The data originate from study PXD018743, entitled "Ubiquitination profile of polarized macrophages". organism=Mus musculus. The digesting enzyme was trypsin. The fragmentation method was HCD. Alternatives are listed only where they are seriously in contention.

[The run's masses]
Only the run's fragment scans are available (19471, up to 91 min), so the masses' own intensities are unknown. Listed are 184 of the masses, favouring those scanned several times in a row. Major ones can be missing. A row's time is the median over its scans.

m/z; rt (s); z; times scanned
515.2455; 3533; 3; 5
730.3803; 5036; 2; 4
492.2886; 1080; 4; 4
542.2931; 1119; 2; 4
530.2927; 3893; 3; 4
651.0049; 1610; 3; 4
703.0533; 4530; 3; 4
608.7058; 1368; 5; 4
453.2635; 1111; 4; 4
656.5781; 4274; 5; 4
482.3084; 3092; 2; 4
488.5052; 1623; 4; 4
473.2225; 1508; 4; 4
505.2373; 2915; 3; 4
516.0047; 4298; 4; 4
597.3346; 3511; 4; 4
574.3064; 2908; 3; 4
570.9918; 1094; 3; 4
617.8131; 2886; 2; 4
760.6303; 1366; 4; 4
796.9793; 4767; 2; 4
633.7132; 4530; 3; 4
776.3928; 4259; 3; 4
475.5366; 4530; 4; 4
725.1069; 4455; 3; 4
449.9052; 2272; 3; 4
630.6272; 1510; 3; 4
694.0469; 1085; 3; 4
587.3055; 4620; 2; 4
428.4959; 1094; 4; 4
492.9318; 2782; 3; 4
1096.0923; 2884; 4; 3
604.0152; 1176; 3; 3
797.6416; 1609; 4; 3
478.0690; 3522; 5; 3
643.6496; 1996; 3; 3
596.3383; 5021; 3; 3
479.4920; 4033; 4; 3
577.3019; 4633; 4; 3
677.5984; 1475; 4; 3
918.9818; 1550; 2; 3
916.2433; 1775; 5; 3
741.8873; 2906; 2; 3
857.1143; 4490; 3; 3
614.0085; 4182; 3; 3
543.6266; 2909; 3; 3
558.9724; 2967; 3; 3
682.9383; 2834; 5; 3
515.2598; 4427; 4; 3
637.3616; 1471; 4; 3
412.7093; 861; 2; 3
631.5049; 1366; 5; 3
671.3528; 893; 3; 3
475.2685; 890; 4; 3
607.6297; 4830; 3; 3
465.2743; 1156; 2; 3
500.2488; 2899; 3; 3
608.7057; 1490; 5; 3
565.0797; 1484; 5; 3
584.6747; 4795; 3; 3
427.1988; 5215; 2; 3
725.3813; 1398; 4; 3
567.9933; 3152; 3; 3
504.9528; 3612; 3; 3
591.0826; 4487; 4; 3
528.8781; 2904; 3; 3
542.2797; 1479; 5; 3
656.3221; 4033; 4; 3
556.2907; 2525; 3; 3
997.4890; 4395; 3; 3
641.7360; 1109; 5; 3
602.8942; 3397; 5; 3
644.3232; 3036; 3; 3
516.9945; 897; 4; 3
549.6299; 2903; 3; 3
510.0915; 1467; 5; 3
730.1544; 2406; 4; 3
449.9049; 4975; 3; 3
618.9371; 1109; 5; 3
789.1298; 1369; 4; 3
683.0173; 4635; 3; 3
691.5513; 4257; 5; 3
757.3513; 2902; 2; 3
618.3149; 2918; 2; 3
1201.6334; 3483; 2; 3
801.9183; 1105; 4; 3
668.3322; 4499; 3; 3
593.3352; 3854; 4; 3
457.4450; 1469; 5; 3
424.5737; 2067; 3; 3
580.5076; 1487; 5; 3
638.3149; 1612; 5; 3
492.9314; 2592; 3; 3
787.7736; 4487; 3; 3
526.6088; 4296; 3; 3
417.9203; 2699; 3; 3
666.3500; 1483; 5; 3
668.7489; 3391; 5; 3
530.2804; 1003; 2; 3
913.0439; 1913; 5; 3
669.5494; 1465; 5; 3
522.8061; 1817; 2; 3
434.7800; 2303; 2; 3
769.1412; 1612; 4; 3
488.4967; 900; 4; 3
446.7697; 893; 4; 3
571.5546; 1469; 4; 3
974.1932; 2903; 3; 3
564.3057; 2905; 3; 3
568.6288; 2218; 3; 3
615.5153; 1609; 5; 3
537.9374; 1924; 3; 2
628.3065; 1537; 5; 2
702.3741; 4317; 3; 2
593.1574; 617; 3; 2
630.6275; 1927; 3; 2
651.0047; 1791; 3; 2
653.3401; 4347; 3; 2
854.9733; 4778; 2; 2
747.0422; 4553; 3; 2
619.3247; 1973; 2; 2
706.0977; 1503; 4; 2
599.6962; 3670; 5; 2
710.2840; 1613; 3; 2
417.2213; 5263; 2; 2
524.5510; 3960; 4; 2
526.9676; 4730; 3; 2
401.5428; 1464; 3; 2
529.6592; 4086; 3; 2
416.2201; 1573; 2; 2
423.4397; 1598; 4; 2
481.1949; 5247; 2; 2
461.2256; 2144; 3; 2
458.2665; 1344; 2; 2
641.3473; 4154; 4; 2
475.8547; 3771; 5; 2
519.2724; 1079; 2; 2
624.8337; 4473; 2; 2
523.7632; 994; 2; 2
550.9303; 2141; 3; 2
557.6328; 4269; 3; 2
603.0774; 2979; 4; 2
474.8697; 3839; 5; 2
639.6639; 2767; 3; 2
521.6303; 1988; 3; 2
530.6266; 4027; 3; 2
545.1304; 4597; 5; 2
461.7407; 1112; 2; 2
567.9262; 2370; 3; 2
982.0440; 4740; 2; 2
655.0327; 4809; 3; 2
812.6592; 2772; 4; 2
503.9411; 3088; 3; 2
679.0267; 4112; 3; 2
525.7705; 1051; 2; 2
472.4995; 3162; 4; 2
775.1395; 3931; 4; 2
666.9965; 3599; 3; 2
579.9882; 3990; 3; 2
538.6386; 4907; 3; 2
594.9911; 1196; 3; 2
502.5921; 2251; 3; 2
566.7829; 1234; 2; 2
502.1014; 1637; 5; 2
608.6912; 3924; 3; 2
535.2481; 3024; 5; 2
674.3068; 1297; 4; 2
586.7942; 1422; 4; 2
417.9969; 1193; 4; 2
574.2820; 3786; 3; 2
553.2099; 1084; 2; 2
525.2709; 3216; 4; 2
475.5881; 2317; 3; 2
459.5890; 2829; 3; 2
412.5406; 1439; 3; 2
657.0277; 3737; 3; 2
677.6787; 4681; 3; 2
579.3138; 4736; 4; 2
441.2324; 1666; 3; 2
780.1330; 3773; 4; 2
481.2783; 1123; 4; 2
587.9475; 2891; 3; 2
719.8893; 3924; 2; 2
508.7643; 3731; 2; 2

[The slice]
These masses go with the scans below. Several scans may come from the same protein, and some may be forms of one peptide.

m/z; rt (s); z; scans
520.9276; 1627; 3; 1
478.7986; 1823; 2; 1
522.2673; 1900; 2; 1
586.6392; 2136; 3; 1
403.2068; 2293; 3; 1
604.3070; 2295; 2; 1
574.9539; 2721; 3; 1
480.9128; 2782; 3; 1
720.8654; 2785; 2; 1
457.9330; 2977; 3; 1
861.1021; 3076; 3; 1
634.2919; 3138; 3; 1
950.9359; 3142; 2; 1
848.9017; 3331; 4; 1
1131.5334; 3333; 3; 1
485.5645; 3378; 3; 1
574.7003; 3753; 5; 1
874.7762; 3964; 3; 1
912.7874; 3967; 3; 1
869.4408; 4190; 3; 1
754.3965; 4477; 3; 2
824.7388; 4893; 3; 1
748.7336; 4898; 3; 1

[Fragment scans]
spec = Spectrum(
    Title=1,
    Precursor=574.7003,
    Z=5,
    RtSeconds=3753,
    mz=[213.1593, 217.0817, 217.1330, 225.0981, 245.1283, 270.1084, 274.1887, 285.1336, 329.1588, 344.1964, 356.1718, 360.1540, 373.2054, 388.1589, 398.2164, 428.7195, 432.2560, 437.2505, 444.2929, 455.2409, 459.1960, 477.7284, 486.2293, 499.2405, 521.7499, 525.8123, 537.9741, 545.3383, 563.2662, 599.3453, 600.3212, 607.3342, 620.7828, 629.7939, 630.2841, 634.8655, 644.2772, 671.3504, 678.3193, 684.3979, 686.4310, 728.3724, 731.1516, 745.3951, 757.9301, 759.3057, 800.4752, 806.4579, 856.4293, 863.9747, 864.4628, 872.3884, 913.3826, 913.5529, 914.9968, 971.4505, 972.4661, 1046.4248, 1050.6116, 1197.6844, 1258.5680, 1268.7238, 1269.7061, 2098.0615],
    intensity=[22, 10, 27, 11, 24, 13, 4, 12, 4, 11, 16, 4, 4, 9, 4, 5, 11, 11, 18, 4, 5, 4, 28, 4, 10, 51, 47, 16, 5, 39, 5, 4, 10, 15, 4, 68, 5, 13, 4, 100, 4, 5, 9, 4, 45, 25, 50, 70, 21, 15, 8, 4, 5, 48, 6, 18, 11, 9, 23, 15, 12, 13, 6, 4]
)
Peaks accounted for: y2 +VR (274.1887) | y4 +GL (444.2929) | y5 +K(gg) (686.4310) | y6 +N (800.4752) | y7 +I (913.5529) | y8 +H (1050.6116) | y8^2 (525.8123) | y9 +F (1197.6844) | y9^2 (599.3453) | y10 +A (1268.7238) | y10^2 (634.8655) | y11^2 +V (684.3979) | y12^2 +F (757.9301) | y13^2 +P (806.4579) | y13^3 (537.9741) | y14^2 +D (863.9747) | b2 +VI (213.1593) | b4 +SH (437.2505) | b5 +Y (600.3212) | b6 +A (671.3504) | b7 +G (728.3724) | b8 +Q (856.4293) | b8^2 (428.7195) | b9 +D (971.4505) | b9^2 (486.2293) | b10^2 +A (521.7499) | b12 +TD (1258.5680) | b12^2 (629.7939) | b13^2 +P (678.3193) | b11-18^2 (563.2662) | b12-18^2 (620.7828) | internal TD (217.0817) | internal PF-28 (217.1330) | internal SH (225.0981) | internal PF (245.1283) | internal FH (285.1336) | internal PFV (344.1964) | internal AFH (356.1718) | internal DPF (360.1540) | internal SHY (388.1589) | internal FHI (398.2164) | internal VAFH (455.2409) | internal SHYA (459.1960) | internal HINK(gg) (607.3342)
Possible identities:
1. VISHYAGQDATDPFVAFHINK(gg)GLVR | 0.99
Protein: Acyl-CoA (8-3)-desaturase (Fads1, Q920L1)

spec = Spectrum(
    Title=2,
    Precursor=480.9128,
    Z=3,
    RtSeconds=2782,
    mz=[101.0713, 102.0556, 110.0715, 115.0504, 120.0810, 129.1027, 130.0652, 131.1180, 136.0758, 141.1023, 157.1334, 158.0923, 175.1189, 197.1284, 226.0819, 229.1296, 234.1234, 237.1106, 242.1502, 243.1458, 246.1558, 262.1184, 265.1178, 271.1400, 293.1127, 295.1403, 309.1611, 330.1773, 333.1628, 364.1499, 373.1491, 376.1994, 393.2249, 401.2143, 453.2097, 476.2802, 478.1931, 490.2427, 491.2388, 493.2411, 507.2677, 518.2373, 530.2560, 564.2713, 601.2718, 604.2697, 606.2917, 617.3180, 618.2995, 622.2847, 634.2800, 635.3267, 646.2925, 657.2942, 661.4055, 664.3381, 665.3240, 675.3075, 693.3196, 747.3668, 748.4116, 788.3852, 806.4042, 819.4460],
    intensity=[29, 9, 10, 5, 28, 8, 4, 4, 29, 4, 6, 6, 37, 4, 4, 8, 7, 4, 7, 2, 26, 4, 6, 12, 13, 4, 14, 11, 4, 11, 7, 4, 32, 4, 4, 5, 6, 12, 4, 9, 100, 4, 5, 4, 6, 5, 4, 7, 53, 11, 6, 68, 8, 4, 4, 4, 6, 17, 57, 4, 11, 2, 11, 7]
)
Peaks accounted for: y1 +R (175.1189) | y2 +A (246.1558) | y3 +F (393.2249) | y4 +N (507.2677) | y5 +Q (635.3267) | y6 +L (748.4116) | y7 +A (819.4460) | b2 +SK(gg) (330.1773) | b3 +Y (493.2411) | b4 +E (622.2847) | b5 +A (693.3196) | b6 +L (806.4042) | y1-17 (158.0923) | y2-17 (229.1296) | y3-17 (376.1994) | y4-17 (490.2427) | y5-17 (618.2995) | b4-18 (604.2697) | b5-18 (675.3075) | a5 (665.3240) | internal NF-28 (234.1234) | internal LQ (242.1502) | internal NF (262.1184) | internal YE-28 (265.1178) | internal YE (293.1127) | internal YEA (364.1499) | internal K(gg)YEA (606.2917) | imm. Q (101.0713) | imm. E (102.0556) | imm. F (120.0810) | imm. Y (136.0758)
Possible identities:
1. SK(gg)YEALQNFAR | 0.99
Protein: Transcription factor MafG (Mafg, O54790)

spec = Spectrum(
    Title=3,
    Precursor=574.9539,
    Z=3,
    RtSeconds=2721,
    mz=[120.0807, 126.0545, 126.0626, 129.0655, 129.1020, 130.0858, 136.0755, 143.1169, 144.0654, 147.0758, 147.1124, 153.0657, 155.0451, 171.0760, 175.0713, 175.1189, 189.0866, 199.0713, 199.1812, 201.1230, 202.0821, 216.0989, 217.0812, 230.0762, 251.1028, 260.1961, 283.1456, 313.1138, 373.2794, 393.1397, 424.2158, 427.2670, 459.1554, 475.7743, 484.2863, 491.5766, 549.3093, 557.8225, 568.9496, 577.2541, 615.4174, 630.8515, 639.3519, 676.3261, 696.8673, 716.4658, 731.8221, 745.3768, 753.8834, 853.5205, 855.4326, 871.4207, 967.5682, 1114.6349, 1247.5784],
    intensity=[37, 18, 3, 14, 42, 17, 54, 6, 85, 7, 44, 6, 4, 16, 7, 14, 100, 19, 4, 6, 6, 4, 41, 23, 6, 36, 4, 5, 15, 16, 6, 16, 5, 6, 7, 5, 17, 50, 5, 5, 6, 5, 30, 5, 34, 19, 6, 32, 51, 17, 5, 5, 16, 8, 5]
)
Peaks accounted for: y1 +K (147.1124) | y2 +L (260.1961) | y3 +I (373.2794) | y4 +K(gg) (615.4174) | y5 +T (716.4658) | y6 +H (853.5205) | y6^2 (427.2670) | y7 +N (967.5682) | y7^2 (484.2863) | y8 +F (1114.6349) | y8^2 (557.8225) | y9^2 +Y (639.3519) | y10^2 +D (696.8673) | y11^2 +N (753.8834) | b2 +DT (217.0812) | y1-18 (129.1020) | y1-17 (130.0858) | y7-17^2 (475.7743) | y8-17^2 (549.3093) | y11-17^2 (745.3768) | b2-18 (199.0713) | b3-18 (313.1138) | a2 (189.0866) | parent-18^3 (568.9496) | internal ND-28 (202.0821) | internal TN (216.0989) | internal ND (230.0762) | internal NDY (393.1397) | imm. F (120.0807) | imm. Y (136.0755)
Possible identities:
1. DTNDYFNHTK(gg)ILK | 0.99
Protein: tRNA (32-2'-O)-methyltransferase regulator THADA (Thada, A8C756)

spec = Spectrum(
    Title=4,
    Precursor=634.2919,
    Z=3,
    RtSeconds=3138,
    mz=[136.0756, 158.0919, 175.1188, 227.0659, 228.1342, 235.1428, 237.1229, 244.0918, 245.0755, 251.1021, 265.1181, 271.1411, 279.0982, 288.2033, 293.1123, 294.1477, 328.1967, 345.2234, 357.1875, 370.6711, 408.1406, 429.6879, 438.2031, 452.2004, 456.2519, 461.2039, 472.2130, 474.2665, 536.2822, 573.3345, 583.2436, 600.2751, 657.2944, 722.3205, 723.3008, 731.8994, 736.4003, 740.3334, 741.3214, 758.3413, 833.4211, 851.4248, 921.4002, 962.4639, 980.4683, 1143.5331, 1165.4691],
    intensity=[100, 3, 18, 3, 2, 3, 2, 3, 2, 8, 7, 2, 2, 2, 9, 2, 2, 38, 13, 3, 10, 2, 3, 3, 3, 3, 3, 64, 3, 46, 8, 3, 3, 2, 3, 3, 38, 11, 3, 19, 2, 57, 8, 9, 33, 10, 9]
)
Peaks accounted for: y1 +R (175.1188) | y2 +L (288.2033) | y3 +G (345.2234) | y4 +E (474.2665) | y5 +V (573.3345) | y6 +Y (736.4003) | y7 +D (851.4248) | y8 +E (980.4683) | y9 +Y (1143.5331) | b2 +NK(gg) (357.1875) | b3 +D (472.2130) | b4 +Q (600.2751) | b5 +G (657.2944) | b6 +T (758.3413) | b7 +Y (921.4002) | b7^2 (461.2039) | b9 +ED (1165.4691) | b9^2 (583.2436) | y1-17 (158.0919) | y3-17 (328.1967) | y4-18 (456.2519) | y7-18 (833.4211) | y8-18 (962.4639) | b6-18 (740.3334) | b6-17 (741.3214) | b6-18^2 (370.6711) | b7-18^2 (452.2004) | internal ED-18 (227.0659) | internal TY-28 (237.1229) | internal DQ (244.0918) | internal ED (245.0755) | internal DY-28 (251.1021) | internal TY (265.1181) | internal DY (279.0982) | internal YE (293.1123) | internal YED (408.1406) | imm. Y (136.0756)
Possible identities:
1. NK(gg)DQGTYEDYVEGLR | 0.99
Protein: Myosin light polypeptide 6 (Myl6, Q60605)

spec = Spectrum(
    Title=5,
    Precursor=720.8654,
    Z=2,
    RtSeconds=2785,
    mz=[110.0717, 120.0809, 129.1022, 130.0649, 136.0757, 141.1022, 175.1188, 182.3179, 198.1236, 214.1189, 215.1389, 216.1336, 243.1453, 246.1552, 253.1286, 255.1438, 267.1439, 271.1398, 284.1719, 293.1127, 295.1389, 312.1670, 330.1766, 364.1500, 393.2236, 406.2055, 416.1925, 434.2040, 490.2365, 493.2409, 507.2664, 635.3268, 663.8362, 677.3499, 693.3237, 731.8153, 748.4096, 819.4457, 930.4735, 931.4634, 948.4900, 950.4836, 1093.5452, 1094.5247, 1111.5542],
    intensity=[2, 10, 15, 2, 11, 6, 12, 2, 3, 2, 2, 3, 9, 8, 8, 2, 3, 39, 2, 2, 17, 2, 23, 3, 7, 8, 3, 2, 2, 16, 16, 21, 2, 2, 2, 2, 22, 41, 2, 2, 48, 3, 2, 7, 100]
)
The same neutral mass as scan 2, in a different charge state and at about the same time. The peaks in common include that scan's b5, y1, y2, y3, y4, y5, y6 and y7.
Peaks accounted for: y1 +R (175.1188) | y2 +A (246.1552) | y3 +F (393.2236) | y4 +N (507.2664) | y5 +Q (635.3268) | y6 +L (748.4096) | y7 +A (819.4457) | y8 +E (948.4900) | y9 +Y (1111.5542) | y10^2 +K(gg) (677.3499) | b2 +SK(gg) (330.1766) | b3 +Y (493.2409) | b5 +EA (693.3237) | y4-17 (490.2365) | y8-18 (930.4735) | y8-17 (931.4634) | y9-18 (1093.5452) | y9-17 (1094.5247) | b2-18 (312.1670) | internal YE (293.1127) | internal YEA (364.1500) | internal K(gg)Y (406.2055) | imm. F (120.0809) | imm. Y (136.0757)
Possible identities:
1. SK(gg)YEALQNFAR | 0.99
Protein: Transcription factor MafG (Mafg, O54790)

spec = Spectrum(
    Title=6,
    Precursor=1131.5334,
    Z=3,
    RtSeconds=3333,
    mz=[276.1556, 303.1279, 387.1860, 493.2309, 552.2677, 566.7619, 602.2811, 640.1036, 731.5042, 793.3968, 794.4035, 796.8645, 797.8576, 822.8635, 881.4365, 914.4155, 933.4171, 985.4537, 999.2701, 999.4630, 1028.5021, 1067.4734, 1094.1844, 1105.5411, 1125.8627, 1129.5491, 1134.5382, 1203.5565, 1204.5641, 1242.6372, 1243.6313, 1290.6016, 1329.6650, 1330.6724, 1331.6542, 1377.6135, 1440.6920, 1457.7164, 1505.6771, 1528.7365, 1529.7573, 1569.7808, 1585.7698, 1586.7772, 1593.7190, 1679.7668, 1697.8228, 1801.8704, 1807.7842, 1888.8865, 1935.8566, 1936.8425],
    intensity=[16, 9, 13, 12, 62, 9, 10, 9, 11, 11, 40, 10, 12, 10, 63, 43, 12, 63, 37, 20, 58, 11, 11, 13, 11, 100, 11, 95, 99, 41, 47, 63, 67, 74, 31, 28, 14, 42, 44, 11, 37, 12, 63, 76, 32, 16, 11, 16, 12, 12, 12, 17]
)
Peaks accounted for: y2 +EK (276.1556) | y4 +FE (552.2677) | y5 +K(gg) (794.4035) | y6 +S (881.4365) | y7 +F (1028.5021) | y8 +T (1129.5491) | y9 +L (1242.6372) | y10 +S (1329.6650) | y11 +Q (1457.7164) | y12 +A (1528.7365) | y13 +G (1585.7698) | y13^2 (793.3968) | y21^2 (1204.5641) | b7 (914.4155) | b8 +A (985.4537) | b8^2 (493.2309) | b9^2 +F (566.7619) | b10 +A (1203.5565) | b10^2 (602.2811) | b11 +S (1290.6016) | b12 +S (1377.6135) | b13 +Q (1505.6771) | b14^2 +S (796.8645) | b15 +S (1679.7668) | b16 +Q (1807.7842) | b18 +GA (1935.8566) | y3-18 (387.1860) | y11-17 (1440.6920) | y17-18^2 (999.4630) | b20-17^2 (1067.4734) | parent-17^3 (1125.8627) | internal SSQ (303.1279) | y9 isotope (1243.6313) | y10 isotope (1330.6724) | y13 isotope (1586.7772)
Possible identities:
1. LQREEEEAFASSQSSQGAQSLTFSK(gg)FEEK | 0.99
Protein: Rab5 GDP/GTP exchange factor (Rabgef1, Q9JM13)

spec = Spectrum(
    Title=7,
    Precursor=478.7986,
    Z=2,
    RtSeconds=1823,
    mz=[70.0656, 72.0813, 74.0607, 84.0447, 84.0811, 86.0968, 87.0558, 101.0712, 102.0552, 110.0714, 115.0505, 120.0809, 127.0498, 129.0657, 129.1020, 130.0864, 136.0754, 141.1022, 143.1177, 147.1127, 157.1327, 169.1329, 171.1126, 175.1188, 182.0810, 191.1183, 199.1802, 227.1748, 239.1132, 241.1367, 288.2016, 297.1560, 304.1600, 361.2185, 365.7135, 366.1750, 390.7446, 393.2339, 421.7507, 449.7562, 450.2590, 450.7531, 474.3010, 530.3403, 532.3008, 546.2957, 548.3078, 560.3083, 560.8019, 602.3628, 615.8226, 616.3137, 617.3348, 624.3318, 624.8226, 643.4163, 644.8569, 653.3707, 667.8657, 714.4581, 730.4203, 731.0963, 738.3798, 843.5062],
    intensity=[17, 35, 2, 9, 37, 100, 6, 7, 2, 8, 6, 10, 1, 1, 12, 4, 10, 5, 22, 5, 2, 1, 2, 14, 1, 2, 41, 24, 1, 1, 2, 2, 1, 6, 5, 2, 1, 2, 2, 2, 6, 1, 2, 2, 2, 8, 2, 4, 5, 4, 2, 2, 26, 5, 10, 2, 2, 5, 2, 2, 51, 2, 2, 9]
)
Peaks accounted for: y1 +R (175.1188) | y2 +E (304.1600) | y3 +K(gg) (546.2957) | y4 +A (617.3348) | y5 +L (730.4203) | y5^2 (365.7135) | y6 +L (843.5062) | b2 +IL (227.1748) | a2 (199.1802) | imm. E-18 (84.0447) | imm. L/I (86.0968) | imm. E (102.0552)
Possible identities:
1. ILLAK(gg)ER | 0.95
Protein: General transcription factor II-I (Gtf2i, Q9ESZ8)

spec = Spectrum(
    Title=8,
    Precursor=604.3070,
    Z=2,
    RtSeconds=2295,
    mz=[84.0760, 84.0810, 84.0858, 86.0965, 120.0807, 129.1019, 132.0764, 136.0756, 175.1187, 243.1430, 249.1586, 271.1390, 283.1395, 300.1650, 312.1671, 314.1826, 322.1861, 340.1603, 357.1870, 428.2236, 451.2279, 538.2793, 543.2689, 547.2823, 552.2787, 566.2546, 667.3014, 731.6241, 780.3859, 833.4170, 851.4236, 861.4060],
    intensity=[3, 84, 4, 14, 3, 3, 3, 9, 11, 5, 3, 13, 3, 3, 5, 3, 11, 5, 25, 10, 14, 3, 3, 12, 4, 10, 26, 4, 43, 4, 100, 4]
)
Peaks accounted for: y1 +R (175.1187) | y2 +F (322.1861) | y3 +E (451.2279) | y4 +D (566.2546) | y5 +T (667.3014) | y6 +L (780.3859) | y7 +A (851.4236) | y8^2 +K(gg) (547.2823) | b2 +NK(gg) (357.1870) | b3 +A (428.2236) | y7-18 (833.4170) | y8-18^2 (538.2793) | b2-17 (340.1603) | internal K(gg)A (314.1826) | imm. L/I (86.0965) | imm. F (120.0807)
Possible identities:
1. NK(gg)ALTDEFR | 0.99
Protein: Acyl-CoA (8-3)-desaturase (Fads1, Q920L1)

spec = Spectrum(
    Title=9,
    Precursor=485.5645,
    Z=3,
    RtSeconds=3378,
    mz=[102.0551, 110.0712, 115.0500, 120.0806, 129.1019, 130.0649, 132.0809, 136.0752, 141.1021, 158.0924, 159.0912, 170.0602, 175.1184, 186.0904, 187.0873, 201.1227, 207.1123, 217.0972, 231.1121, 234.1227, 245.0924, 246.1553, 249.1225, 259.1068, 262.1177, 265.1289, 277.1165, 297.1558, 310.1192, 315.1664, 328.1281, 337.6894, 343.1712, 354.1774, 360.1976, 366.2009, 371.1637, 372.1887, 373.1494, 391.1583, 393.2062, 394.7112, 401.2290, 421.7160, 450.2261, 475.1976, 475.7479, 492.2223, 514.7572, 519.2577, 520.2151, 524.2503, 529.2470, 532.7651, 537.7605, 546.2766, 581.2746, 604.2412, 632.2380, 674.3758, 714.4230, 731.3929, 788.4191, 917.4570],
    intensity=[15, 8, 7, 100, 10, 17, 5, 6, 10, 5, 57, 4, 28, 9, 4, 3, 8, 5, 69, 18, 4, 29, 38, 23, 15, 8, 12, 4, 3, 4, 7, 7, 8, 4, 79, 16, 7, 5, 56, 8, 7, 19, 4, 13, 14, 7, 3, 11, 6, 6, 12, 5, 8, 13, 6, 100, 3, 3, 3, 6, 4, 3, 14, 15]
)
Peaks accounted for: y1 +R (175.1184) | y2 +A (246.1553) | y3 +N (360.1976) | y4 +W (546.2766) | y5 +K(gg) (788.4191) | y5^2 (394.7112) | y6 +E (917.4570) | y7^2 +F (532.7651) | b2 +EF (277.1165) | b3 +N (391.1583) | y1-17 (158.0924) | y3-17 (343.1712) | y4-17 (529.2470) | y4-17^2 (265.1289) | y6-18^2 (450.2261) | y7-17^2 (524.2503) | y8-17^2 (581.2746) | b2-18 (259.1068) | b3-18 (373.1494) | b4-18 (520.2151) | a1 (102.0551) | a2 (249.1225) | internal FN-28 (234.1227) | internal FN (262.1177) | internal EK(gg)-18 (354.1774) | internal EK(gg) (372.1887) | internal FEK(gg) (519.2577) | imm. F (120.0806) | imm. W (159.0912)
Possible identities:
1. EFNFEK(gg)WNAR | 0.99
Protein: General transcription factor II-I (Gtf2i, Q9ESZ8)

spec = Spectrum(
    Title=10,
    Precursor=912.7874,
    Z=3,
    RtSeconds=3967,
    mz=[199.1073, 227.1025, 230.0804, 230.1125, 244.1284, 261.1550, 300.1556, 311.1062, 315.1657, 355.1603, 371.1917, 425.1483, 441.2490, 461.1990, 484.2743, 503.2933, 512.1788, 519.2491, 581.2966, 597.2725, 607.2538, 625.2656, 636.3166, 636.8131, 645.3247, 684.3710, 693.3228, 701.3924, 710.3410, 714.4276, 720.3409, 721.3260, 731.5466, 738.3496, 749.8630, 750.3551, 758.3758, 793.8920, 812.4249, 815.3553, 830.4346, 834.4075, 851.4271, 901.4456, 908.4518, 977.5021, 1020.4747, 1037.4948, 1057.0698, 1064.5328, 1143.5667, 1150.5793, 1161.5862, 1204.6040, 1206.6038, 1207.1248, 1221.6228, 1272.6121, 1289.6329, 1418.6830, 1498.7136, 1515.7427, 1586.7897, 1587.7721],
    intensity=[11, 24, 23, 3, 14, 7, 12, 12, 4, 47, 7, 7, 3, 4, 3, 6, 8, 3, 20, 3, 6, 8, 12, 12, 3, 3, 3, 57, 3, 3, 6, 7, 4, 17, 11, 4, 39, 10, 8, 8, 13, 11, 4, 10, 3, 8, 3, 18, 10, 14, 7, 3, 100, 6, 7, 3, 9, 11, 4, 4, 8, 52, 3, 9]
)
Peaks accounted for: y2 +NK (261.1550) | y3 +K(gg) (503.2933) | y5 +PT (701.3924) | y6 +E (830.4346) | y7 +F (977.5021) | y8 +S (1064.5328) | y9 +P (1161.5862) | y9^2 (581.2966) | y10 +Q (1289.6329) | y10^2 (645.3247) | y11 +E (1418.6830) | y12 +P (1515.7427) | y12^2 (758.3758) | y13 +A (1586.7897) | y13^2 (793.8920) | b2 +YM(ox) (311.1062) | b3 +N (425.1483) | b4 +S (512.1788) | b5 +L (625.2656) | b6 +L (738.3496) | b7 +I (851.4271) | b8 +G (908.4518) | b9 +E (1037.4948) | b10 +L (1150.5793) | b11 +A (1221.6228) | y2-17 (244.1284) | y5-17 (684.3710) | y6-18 (812.4249) | y9-18 (1143.5667) | y10-17 (1272.6121) | y10-18^2 (636.3166) | y10-17^2 (636.8131) | y12-17 (1498.7136) | y12-17^2 (749.8630) | b5-18 (607.2538) | b6-18 (720.3409) | b6-17 (721.3260) | b7-17 (834.4075) | b9-17 (1020.4747) | a5 (597.2725) | internal PT (199.1073) | internal PE (227.1025) | internal IGE (300.1556) | internal NSL (315.1657) | internal PEQ (355.1603) | internal GELA (371.1917) | internal PSFE (461.1990)
Possible identities:
1. YM(ox)NSLLIGELAPEQPSFEPTK(gg)NK | 0.99
Protein: Acyl-CoA (8-3)-desaturase (Fads1, Q920L1)

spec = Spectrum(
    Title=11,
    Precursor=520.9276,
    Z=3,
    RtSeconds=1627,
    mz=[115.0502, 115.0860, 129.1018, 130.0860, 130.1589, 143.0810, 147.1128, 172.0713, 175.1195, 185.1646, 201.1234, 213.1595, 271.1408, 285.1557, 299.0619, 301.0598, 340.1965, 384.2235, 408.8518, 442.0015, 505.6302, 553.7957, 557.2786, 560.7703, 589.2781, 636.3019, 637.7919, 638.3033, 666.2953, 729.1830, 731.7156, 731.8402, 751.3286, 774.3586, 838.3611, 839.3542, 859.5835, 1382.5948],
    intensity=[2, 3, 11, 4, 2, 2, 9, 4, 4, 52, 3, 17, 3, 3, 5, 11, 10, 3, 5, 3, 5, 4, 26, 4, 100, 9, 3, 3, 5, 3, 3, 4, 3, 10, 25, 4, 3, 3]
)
Peaks accounted for: y1 +K (147.1128) | y5 (636.3019) | y6 +D (751.3286) | y7 +S (838.3611) | y9^2 +PK(gg) (589.2781) | b2 +VL (213.1595) | b4 +GN (384.2235) | y1-18 (129.1018) | y1-17 (130.0860) | y7-64 (774.3586) | y9-64^2 (557.2786) | y10-17^2 (637.7919) | y11-17^2 (666.2953) | a2 (185.1646) | internal GN (172.0713) | internal LGN (285.1557) | internal PK(gg) (340.1965)
Possible identities:
1. VLGNPK(gg)SDEM(ox)NVK | 0.99
Protein: Myosin light polypeptide 6 (Myl6, Q60605)

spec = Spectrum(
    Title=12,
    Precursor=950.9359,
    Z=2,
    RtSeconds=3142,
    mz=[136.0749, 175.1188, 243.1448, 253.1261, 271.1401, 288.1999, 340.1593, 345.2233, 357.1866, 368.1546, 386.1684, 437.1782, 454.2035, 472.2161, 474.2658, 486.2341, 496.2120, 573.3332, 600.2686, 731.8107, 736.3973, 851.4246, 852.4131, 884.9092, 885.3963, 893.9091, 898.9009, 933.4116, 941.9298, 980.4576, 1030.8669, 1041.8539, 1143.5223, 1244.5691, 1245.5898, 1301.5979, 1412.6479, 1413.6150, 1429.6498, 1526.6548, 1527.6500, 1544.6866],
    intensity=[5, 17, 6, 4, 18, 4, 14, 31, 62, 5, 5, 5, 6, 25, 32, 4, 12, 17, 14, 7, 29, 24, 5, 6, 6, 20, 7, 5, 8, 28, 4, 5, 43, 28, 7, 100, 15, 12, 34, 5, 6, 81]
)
The same neutral mass as scan 4, in a different charge state and at about the same time. Shared peaks include scan 4's y2, y3, y4, y5, y6, y7, y8 and y9.
Peaks accounted for: y1 +R (175.1188) | y2 +L (288.1999) | y3 +G (345.2233) | y4 +E (474.2658) | y5 +V (573.3332) | y6 +Y (736.3973) | y7 +D (851.4246) | y8 +E (980.4576) | y9 +Y (1143.5223) | y10 +T (1244.5691) | y11 +G (1301.5979) | y12 +Q (1429.6498) | y13 +D (1544.6866) | y14^2 +K(gg) (893.9091) | b2 +NK(gg) (357.1866) | b3 +D (472.2161) | b4 +Q (600.2686) | y12-17 (1412.6479) | y13-18 (1526.6548) | y13-17 (1527.6500) | y14-18^2 (884.9092) | y14-17^2 (885.3963) | b2-17 (340.1593) | b3-18 (454.2035) | parent-18^2 (941.9298) | imm. Y (136.0749)
Possible identities:
1. NK(gg)DQGTYEDYVEGLR | 0.99
Protein: Myosin light polypeptide 6 (Myl6, Q60605)

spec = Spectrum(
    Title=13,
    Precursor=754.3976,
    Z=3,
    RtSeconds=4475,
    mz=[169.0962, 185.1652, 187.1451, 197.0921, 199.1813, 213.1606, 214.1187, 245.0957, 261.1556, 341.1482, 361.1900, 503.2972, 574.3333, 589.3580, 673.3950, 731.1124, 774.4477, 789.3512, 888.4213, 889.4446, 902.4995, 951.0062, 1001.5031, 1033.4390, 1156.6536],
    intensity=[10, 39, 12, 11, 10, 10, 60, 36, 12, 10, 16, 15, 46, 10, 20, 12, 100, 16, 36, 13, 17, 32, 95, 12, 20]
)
Peaks accounted for: y2 +NK (261.1556) | y3 +K(gg) (503.2972) | y4 +A (574.3333) | y5 +V (673.3950) | y6 +T (774.4477) | y7 +Q (902.4995) | b2 +VL (213.1606) | b7 (888.4213) | b8 +L (1001.5031) | a2 (185.1652) | internal PM(ox) (245.0957)
Possible identities:
1. VLDFEHFLPM(ox)LQTVAK(gg)NK with an M+1 precursor | 0.98
Protein: Myosin light polypeptide 6 (Myl6, Q60605)

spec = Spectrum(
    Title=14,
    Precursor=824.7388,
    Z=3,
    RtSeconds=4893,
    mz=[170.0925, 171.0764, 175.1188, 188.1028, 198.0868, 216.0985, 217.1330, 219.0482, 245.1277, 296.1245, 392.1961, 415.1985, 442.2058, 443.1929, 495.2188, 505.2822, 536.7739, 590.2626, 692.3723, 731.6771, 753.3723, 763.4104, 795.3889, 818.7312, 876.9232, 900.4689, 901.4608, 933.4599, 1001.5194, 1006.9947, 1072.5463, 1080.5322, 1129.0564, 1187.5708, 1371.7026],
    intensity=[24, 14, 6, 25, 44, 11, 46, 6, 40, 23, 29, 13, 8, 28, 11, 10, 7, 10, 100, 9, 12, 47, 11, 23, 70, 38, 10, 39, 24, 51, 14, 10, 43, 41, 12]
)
Peaks accounted for: none made
Possible identities: no reliable match

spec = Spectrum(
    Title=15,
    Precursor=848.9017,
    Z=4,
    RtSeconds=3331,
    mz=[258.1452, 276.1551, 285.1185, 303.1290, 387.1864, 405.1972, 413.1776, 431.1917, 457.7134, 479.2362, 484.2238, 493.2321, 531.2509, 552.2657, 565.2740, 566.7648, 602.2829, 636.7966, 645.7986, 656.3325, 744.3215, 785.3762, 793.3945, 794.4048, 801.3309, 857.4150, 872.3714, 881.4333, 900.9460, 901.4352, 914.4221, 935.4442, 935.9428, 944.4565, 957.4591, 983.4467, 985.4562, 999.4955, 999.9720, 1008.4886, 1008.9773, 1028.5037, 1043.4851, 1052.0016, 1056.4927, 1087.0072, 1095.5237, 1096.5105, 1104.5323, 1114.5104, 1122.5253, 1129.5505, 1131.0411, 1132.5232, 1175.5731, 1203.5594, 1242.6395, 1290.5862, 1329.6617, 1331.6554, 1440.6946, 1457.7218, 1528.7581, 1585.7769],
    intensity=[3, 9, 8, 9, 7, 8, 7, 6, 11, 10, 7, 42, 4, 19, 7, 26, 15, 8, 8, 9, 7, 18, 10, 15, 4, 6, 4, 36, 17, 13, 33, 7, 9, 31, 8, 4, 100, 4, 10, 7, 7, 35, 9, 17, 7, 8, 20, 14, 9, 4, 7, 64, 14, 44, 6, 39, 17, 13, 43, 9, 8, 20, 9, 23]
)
Same neutral mass as scan 6, at another charge and at about the same time. The peaks in common include that scan's y7, y8, y9, y10, y11, y12, y13 and y13^2.
Peaks accounted for: y2 +EK (276.1551) | y3 +E (405.1972) | y4 +F (552.2657) | y5 +K(gg) (794.4048) | y6 +S (881.4333) | y7 +F (1028.5037) | y8 +T (1129.5505) | y8^2 (565.2740) | y9 +L (1242.6395) | y10 +S (1329.6617) | y11 +Q (1457.7218) | y12 +A (1528.7581) | y13 +G (1585.7769) | y13^2 (793.3945) | y14^2 +Q (857.4150) | y15^2 +S (900.9460) | y16^2 +S (944.4565) | y17^2 +Q (1008.4886) | y18^2 +S (1052.0016) | y19^2 +S (1095.5237) | y20^2 +A (1131.0411) | b5 (656.3325) | b6 +E (785.3762) | b7 +E (914.4221) | b7^2 (457.7134) | b8 +A (985.4562) | b8^2 (493.2321) | b9 +F (1132.5232) | b9^2 (566.7648) | b10 +A (1203.5594) | b10^2 (602.2829) | b11 +S (1290.5862) | b11^2 (645.7986) | y2-18 (258.1452) | y3-18 (387.1864) | y11-17 (1440.6946) | y16-18^2 (935.4442) | y16-17^2 (935.9428) | y17-17^2 (999.9720) | y18-17^2 (1043.4851) | y19-17^2 (1087.0072) | y20-17^2 (1122.5253) | b8-18^2 (484.2238) | b9-18 (1114.5104) | b11-18^2 (636.7966) | a8 (957.4591) | a9 (1104.5323) | a10 (1175.5731) | internal SSQ-18 (285.1185) | internal SSQ (303.1290)
Possible identities:
1. LQREEEEAFASSQSSQGAQSLTFSK(gg)FEEK | 0.99
Protein: Rab5 GDP/GTP exchange factor (Rabgef1, Q9JM13)

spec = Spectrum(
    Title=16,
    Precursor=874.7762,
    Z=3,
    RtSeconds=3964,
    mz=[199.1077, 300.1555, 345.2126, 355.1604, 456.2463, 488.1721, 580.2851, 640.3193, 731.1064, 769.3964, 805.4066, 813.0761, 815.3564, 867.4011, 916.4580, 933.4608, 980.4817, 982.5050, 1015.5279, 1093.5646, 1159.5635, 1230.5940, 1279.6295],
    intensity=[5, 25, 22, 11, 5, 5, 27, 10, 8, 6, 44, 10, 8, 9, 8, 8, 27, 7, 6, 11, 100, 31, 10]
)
Peaks accounted for: y3 +PTK (345.2126) | y7 (805.4066) | y8 +Q (933.4608) | y10 +PE (1159.5635) | y10^2 (580.2851) | y11 +A (1230.5940) | b6 (867.4011) | b7 +L (980.4817) | b8 +I (1093.5646) | b10 +GE (1279.6295) | b10^2 (640.3193) | y4-18 (456.2463) | internal PT (199.1077) | internal IGE (300.1555) | internal PEQ (355.1604)
Possible identities:
1. K(gg)YM(ox)NSLLIGELAPEQPSFEPTK | 0.90
Protein: Acyl-CoA (8-3)-desaturase (Fads1, Q920L1)

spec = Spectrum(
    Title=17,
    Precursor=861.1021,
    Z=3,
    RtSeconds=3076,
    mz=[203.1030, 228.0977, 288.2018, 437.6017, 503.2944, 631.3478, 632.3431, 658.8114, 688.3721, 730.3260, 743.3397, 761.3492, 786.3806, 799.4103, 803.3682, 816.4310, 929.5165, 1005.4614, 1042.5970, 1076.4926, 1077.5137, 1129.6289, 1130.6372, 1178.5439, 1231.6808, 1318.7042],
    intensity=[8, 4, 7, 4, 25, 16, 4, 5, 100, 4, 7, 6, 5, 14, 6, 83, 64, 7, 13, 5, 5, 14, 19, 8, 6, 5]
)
Peaks accounted for: y2 +IR (288.2018) | y4 +SQ (503.2944) | y5 +Q (631.3478) | y6 +G (688.3721) | y7 +Q (816.4310) | y8 +L (929.5165) | y9 +L (1042.5970) | y10 +S (1129.6289) | b2 +TT (203.1030) | b8 (1005.4614) | b9 +A (1076.4926) | y7-17 (799.4103) | b14-18^2 (761.3492) | y10 isotope (1130.6372)
Possible identities:
1. TTSC(cam)EK(gg)LAATSSTSLLQGQSQIR | 0.99
Protein: Midnolin (Midn, Q3TPJ7)

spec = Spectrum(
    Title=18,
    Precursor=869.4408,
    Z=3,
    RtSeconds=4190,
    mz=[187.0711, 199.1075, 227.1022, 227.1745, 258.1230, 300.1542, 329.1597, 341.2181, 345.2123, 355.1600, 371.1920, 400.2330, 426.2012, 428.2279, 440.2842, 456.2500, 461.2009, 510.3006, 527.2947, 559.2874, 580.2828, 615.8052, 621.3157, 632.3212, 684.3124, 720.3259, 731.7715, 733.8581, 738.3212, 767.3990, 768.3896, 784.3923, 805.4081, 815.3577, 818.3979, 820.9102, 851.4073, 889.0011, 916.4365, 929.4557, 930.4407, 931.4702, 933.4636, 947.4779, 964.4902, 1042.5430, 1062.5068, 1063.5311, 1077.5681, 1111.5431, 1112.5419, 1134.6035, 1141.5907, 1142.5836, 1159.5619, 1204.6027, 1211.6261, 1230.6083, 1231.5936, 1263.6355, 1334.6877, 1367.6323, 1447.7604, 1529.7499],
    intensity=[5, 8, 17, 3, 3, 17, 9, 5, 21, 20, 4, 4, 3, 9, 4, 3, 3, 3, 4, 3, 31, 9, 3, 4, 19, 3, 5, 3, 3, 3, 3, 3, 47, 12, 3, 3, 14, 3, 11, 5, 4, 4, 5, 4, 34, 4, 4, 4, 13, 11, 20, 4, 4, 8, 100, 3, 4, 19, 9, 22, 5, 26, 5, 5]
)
Relative to scan 16, this peptide measures about 16.01 Da lighter. The peaks in common include that scan's y3, y7, y8, y10, y10^2 and y11. Moved by the same mass, divided by the ion's charge: scan 16's b6 to 851.4073, b7 to 964.4902, b8 to 1077.5681, b10 to 1263.6355, b10^2 to 632.3212.
Peaks accounted for: y3 +PTK (345.2123) | y5 +FE (621.3157) | y7 +PS (805.4081) | y8 +Q (933.4636) | y9 +E (1062.5068) | y10 +P (1159.5619) | y10^2 (580.2828) | y11 +A (1230.6083) | y11^2 (615.8052) | y14 +GEL (1529.7499) | b5 (738.3212) | b6 +L (851.4073) | b6^2 (426.2012) | b7 +L (964.4902) | b8 +I (1077.5681) | b9 +G (1134.6035) | b10 +E (1263.6355) | b10^2 (632.3212) | b12 +LA (1447.7604) | y4-18 (456.2500) | y8-17 (916.4365) | b9-17^2 (559.2874) | internal GE (187.0711) | internal PT (199.1075) | internal PE (227.1022) | internal LL (227.1745) | internal IGE (300.1542) | internal PEQ (355.1600) | internal GELA (371.1920) | internal PSFE (461.2009)
Possible identities:
1. K(gg)YMNSLLIGELAPEQPSFEPTK | 0.99
Protein: Acyl-CoA (8-3)-desaturase (Fads1, Q920L1)

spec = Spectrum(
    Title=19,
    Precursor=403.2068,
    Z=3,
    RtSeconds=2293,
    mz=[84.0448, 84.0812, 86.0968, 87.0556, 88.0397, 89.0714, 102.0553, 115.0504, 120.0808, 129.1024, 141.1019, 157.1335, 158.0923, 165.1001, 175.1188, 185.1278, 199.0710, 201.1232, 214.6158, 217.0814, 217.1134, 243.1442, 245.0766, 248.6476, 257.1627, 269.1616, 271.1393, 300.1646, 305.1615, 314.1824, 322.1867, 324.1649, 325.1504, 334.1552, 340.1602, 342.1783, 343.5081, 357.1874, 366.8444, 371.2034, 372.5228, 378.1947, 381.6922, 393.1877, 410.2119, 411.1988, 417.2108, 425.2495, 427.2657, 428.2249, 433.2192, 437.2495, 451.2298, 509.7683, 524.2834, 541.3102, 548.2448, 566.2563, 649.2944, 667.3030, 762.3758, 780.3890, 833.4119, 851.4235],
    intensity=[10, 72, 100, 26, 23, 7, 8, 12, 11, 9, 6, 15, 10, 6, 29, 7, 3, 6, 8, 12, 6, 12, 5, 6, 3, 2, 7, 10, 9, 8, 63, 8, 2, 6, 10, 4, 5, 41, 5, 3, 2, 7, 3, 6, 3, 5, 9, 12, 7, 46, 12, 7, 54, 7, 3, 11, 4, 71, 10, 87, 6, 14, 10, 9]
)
The same neutral mass as scan 8, in a different charge state and at about the same time. The peaks in common include scan 8's b3, y1, y2, y3, y4, y5, y6 and y7.
Peaks accounted for: y1 +R (175.1188) | y2 +F (322.1867) | y3 +E (451.2298) | y4 +D (566.2563) | y5 +T (667.3030) | y5^2 (334.1552) | y6 +L (780.3890) | y7 +A (851.4235) | b2 +NK(gg) (357.1874) | b3 +A (428.2249) | b3^2 (214.6158) | b4 +L (541.3102) | y1-17 (158.0923) | y2-17 (305.1615) | y3-18 (433.2192) | y3-18^2 (217.1134) | y4-18 (548.2448) | y5-18 (649.2944) | y5-18^2 (325.1504) | y6-18 (762.3758) | y6-18^2 (381.6922) | y7-18 (833.4119) | y7-18^2 (417.2108) | b2-17 (340.1602) | b3-18 (410.2119) | b3-17 (411.1988) | b4-17 (524.2834) | a1 (87.0556) | internal AL-28 (157.1335) | internal AL (185.1278) | internal TD-18 (199.0710) | internal TD (217.0814) | internal DE (245.0766) | internal K(gg)A (314.1824) | internal K(gg)AL (427.2657) | imm. E-18 (84.0448) | imm. L/I (86.0968) | imm. D (88.0397) | imm. E (102.0553) | imm. F (120.0808)
Possible identities:
1. NK(gg)ALTDEFR | 0.99
Protein: Acyl-CoA (8-3)-desaturase (Fads1, Q920L1)

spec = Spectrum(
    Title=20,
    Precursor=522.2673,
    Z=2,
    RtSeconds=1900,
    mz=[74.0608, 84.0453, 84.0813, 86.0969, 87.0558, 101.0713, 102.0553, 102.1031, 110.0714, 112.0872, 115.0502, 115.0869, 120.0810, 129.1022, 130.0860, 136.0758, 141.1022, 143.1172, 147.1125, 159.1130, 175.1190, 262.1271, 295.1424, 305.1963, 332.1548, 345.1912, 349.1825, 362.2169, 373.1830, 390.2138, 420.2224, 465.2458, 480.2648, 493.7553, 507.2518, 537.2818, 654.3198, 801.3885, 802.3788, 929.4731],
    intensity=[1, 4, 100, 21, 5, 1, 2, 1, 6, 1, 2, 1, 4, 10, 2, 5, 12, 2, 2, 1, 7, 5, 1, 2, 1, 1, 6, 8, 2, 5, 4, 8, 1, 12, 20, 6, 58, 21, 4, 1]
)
Peaks accounted for: y1 +R (175.1190) | y3 +SS (349.1825) | y4 +A (420.2224) | y5 +S (507.2518) | y6 +F (654.3198) | y7 +F (801.3885) | b2 +K(gg)F (390.2138) | b3 +F (537.2818) | y3-17 (332.1548) | b2-17 (373.1830) | a2 (362.2169) | imm. R-17 (112.0872) | imm. F (120.0810)
Possible identities:
1. K(gg)FFSASSR | 0.99
Protein: Rab5 GDP/GTP exchange factor (Rabgef1, Q9JM13)

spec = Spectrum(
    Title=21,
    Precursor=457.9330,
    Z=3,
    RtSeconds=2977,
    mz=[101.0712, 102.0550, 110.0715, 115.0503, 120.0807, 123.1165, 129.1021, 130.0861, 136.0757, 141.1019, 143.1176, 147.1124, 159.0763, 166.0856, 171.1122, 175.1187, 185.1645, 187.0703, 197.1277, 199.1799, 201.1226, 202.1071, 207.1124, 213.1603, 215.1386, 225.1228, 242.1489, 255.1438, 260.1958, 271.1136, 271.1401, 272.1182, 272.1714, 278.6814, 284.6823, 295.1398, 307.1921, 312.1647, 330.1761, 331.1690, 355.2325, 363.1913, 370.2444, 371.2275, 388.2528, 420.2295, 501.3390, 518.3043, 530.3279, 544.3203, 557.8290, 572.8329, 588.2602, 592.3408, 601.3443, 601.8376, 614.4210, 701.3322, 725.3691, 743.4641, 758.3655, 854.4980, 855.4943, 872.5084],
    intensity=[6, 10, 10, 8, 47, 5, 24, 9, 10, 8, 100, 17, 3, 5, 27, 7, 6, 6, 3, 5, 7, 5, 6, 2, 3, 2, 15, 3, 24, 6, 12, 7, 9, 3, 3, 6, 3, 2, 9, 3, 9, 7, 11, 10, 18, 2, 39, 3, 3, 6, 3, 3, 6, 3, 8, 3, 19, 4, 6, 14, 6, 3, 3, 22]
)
Peaks accounted for: y1 +K (147.1124) | y2 +L (260.1958) | y3 +Q (388.2528) | y4 +I (501.3390) | y5 +I (614.4210) | y6 +E (743.4641) | y7 +E (872.5084) | y8^2 +K(gg) (557.8290) | y9^2 +S (601.3443) | b2 +GL (171.1122) | b6 (758.3655) | y1-18 (129.1021) | y1-17 (130.0861) | y3-18 (370.2444) | y3-17 (371.2275) | y7-18 (854.4980) | y9-18^2 (592.3408) | a2 (143.1176) | internal LS (201.1226) | internal IQ (242.1489) | internal SK(gg)-18 (312.1647) | internal SK(gg) (330.1761) | internal IIQ (355.2325) | internal SK(gg)EE (588.2602) | imm. Q (101.0712) | imm. E (102.0550) | y7-18 isotope (855.4943)
Possible identities:
1. GLSK(gg)EEIIQLK | 0.99
Protein: Transcription factor MafG (Mafg, O54790)

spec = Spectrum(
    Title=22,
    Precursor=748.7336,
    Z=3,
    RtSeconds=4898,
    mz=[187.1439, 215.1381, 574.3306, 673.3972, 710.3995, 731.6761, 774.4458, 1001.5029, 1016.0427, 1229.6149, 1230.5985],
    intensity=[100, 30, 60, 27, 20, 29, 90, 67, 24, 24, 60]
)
Peaks accounted for: y4 (574.3306) | y5 +V (673.3972) | y6 +T (774.4458) | b8 (1001.5029)
Possible identities:
1. VLDFEHFLPMLQTVAK(gg)NK | 0.85
Protein: Myosin light polypeptide 6 (Myl6, Q60605)

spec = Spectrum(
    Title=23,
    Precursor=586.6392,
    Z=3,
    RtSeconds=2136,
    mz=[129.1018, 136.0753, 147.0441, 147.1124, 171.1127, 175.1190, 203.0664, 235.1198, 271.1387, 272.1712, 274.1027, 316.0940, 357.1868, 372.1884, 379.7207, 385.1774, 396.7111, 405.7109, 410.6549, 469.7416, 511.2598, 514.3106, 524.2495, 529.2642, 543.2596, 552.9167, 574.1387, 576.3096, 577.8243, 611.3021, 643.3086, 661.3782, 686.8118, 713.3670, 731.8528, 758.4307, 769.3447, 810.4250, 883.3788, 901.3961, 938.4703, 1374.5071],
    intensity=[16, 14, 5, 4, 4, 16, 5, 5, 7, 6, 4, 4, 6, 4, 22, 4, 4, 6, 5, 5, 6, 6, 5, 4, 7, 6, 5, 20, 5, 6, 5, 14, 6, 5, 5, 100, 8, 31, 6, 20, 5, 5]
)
Peaks accounted for: y1 +R (175.1190) | y2 +P (272.1712) | y3 +K(gg) (514.3106) | y4 +F (661.3782) | y5 +P (758.4307) | y5^2 (379.7207) | b5 (529.2642) | b6 +N (643.3086) | b9 +GSN (901.3961) | b8-18 (769.3447) | b9-18 (883.3788) | a2 (171.1127)
Possible identities:
1. TPTQTNGSNVPFK(gg)PR | 0.90
Protein: General transcription factor II-I (Gtf2i, Q9ESZ8)

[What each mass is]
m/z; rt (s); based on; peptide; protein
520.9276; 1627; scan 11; VLGNPK(gg)SDEM(ox)NVK; Myl6
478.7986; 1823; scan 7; ILLAK(gg)ER; Gtf2i
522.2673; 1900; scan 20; K(gg)FFSASSR; Rabgef1
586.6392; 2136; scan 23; TPTQTNGSNVPFK(gg)PR; Gtf2i
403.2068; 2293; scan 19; NK(gg)ALTDEFR; Fads1
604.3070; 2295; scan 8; NK(gg)ALTDEFR; Fads1
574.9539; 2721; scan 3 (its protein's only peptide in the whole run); DTNDYFNHTK(gg)ILK; Thada (rests on one peptide)
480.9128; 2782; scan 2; SK(gg)YEALQNFAR; Mafg
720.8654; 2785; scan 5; SK(gg)YEALQNFAR; Mafg
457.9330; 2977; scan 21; GLSK(gg)EEIIQLK; Mafg
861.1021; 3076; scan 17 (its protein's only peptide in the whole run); TTSC(cam)EK(gg)LAATSSTSLLQGQSQIR; Midn (rests on one peptide)
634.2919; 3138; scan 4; NK(gg)DQGTYEDYVEGLR; Myl6
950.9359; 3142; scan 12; NK(gg)DQGTYEDYVEGLR; Myl6
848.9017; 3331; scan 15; LQREEEEAFASSQSSQGAQSLTFSK(gg)FEEK; Rabgef1
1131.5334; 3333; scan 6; LQREEEEAFASSQSSQGAQSLTFSK(gg)FEEK; Rabgef1
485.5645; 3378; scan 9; EFNFEK(gg)WNAR; Gtf2i
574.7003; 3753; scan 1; VISHYAGQDATDPFVAFHINK(gg)GLVR; Fads1
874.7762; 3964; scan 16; K(gg)YM(ox)NSLLIGELAPEQPSFEPTK; Fads1
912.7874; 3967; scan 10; YM(ox)NSLLIGELAPEQPSFEPTK(gg)NK; Fads1
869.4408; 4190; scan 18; K(gg)YMNSLLIGELAPEQPSFEPTK; Fads1
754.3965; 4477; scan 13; VLDFEHFLPM(ox)LQTVAK(gg)NK with an M+1 precursor; Myl6
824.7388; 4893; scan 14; unknown; -
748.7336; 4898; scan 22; VLDFEHFLPMLQTVAK(gg)NK; Myl6

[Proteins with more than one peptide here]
- Scans 1, 8, 10, 16, 18 and 19: 4 peptides of Acyl-CoA (8-3)-desaturase (Fads1, Q920L1). These scans cover residues 61-116 of its 447 residues.
- Scans 2, 5 and 21: 2 peptides of Transcription factor MafG (Mafg, O54790). These scans cover residues 43-53 and 109-119 of its 162 residues.
- Scans 4, 11, 12, 13 and 22: 3 peptides of Myosin light polypeptide 6 (Myl6, Q60605). These scans cover residues 51-94 of its 151 residues.
- Scans 6, 15 and 20: 2 peptides of Rab5 GDP/GTP exchange factor (Rabgef1, Q9JM13). These scans cover residues 61-89 and 103-110 of its 491 residues.
- Scans 7, 9 and 23: 3 peptides of General transcription factor II-I (Gtf2i, Q9ESZ8). These scans cover residues 348-357, 422-428 and 703-717 of its 998 residues.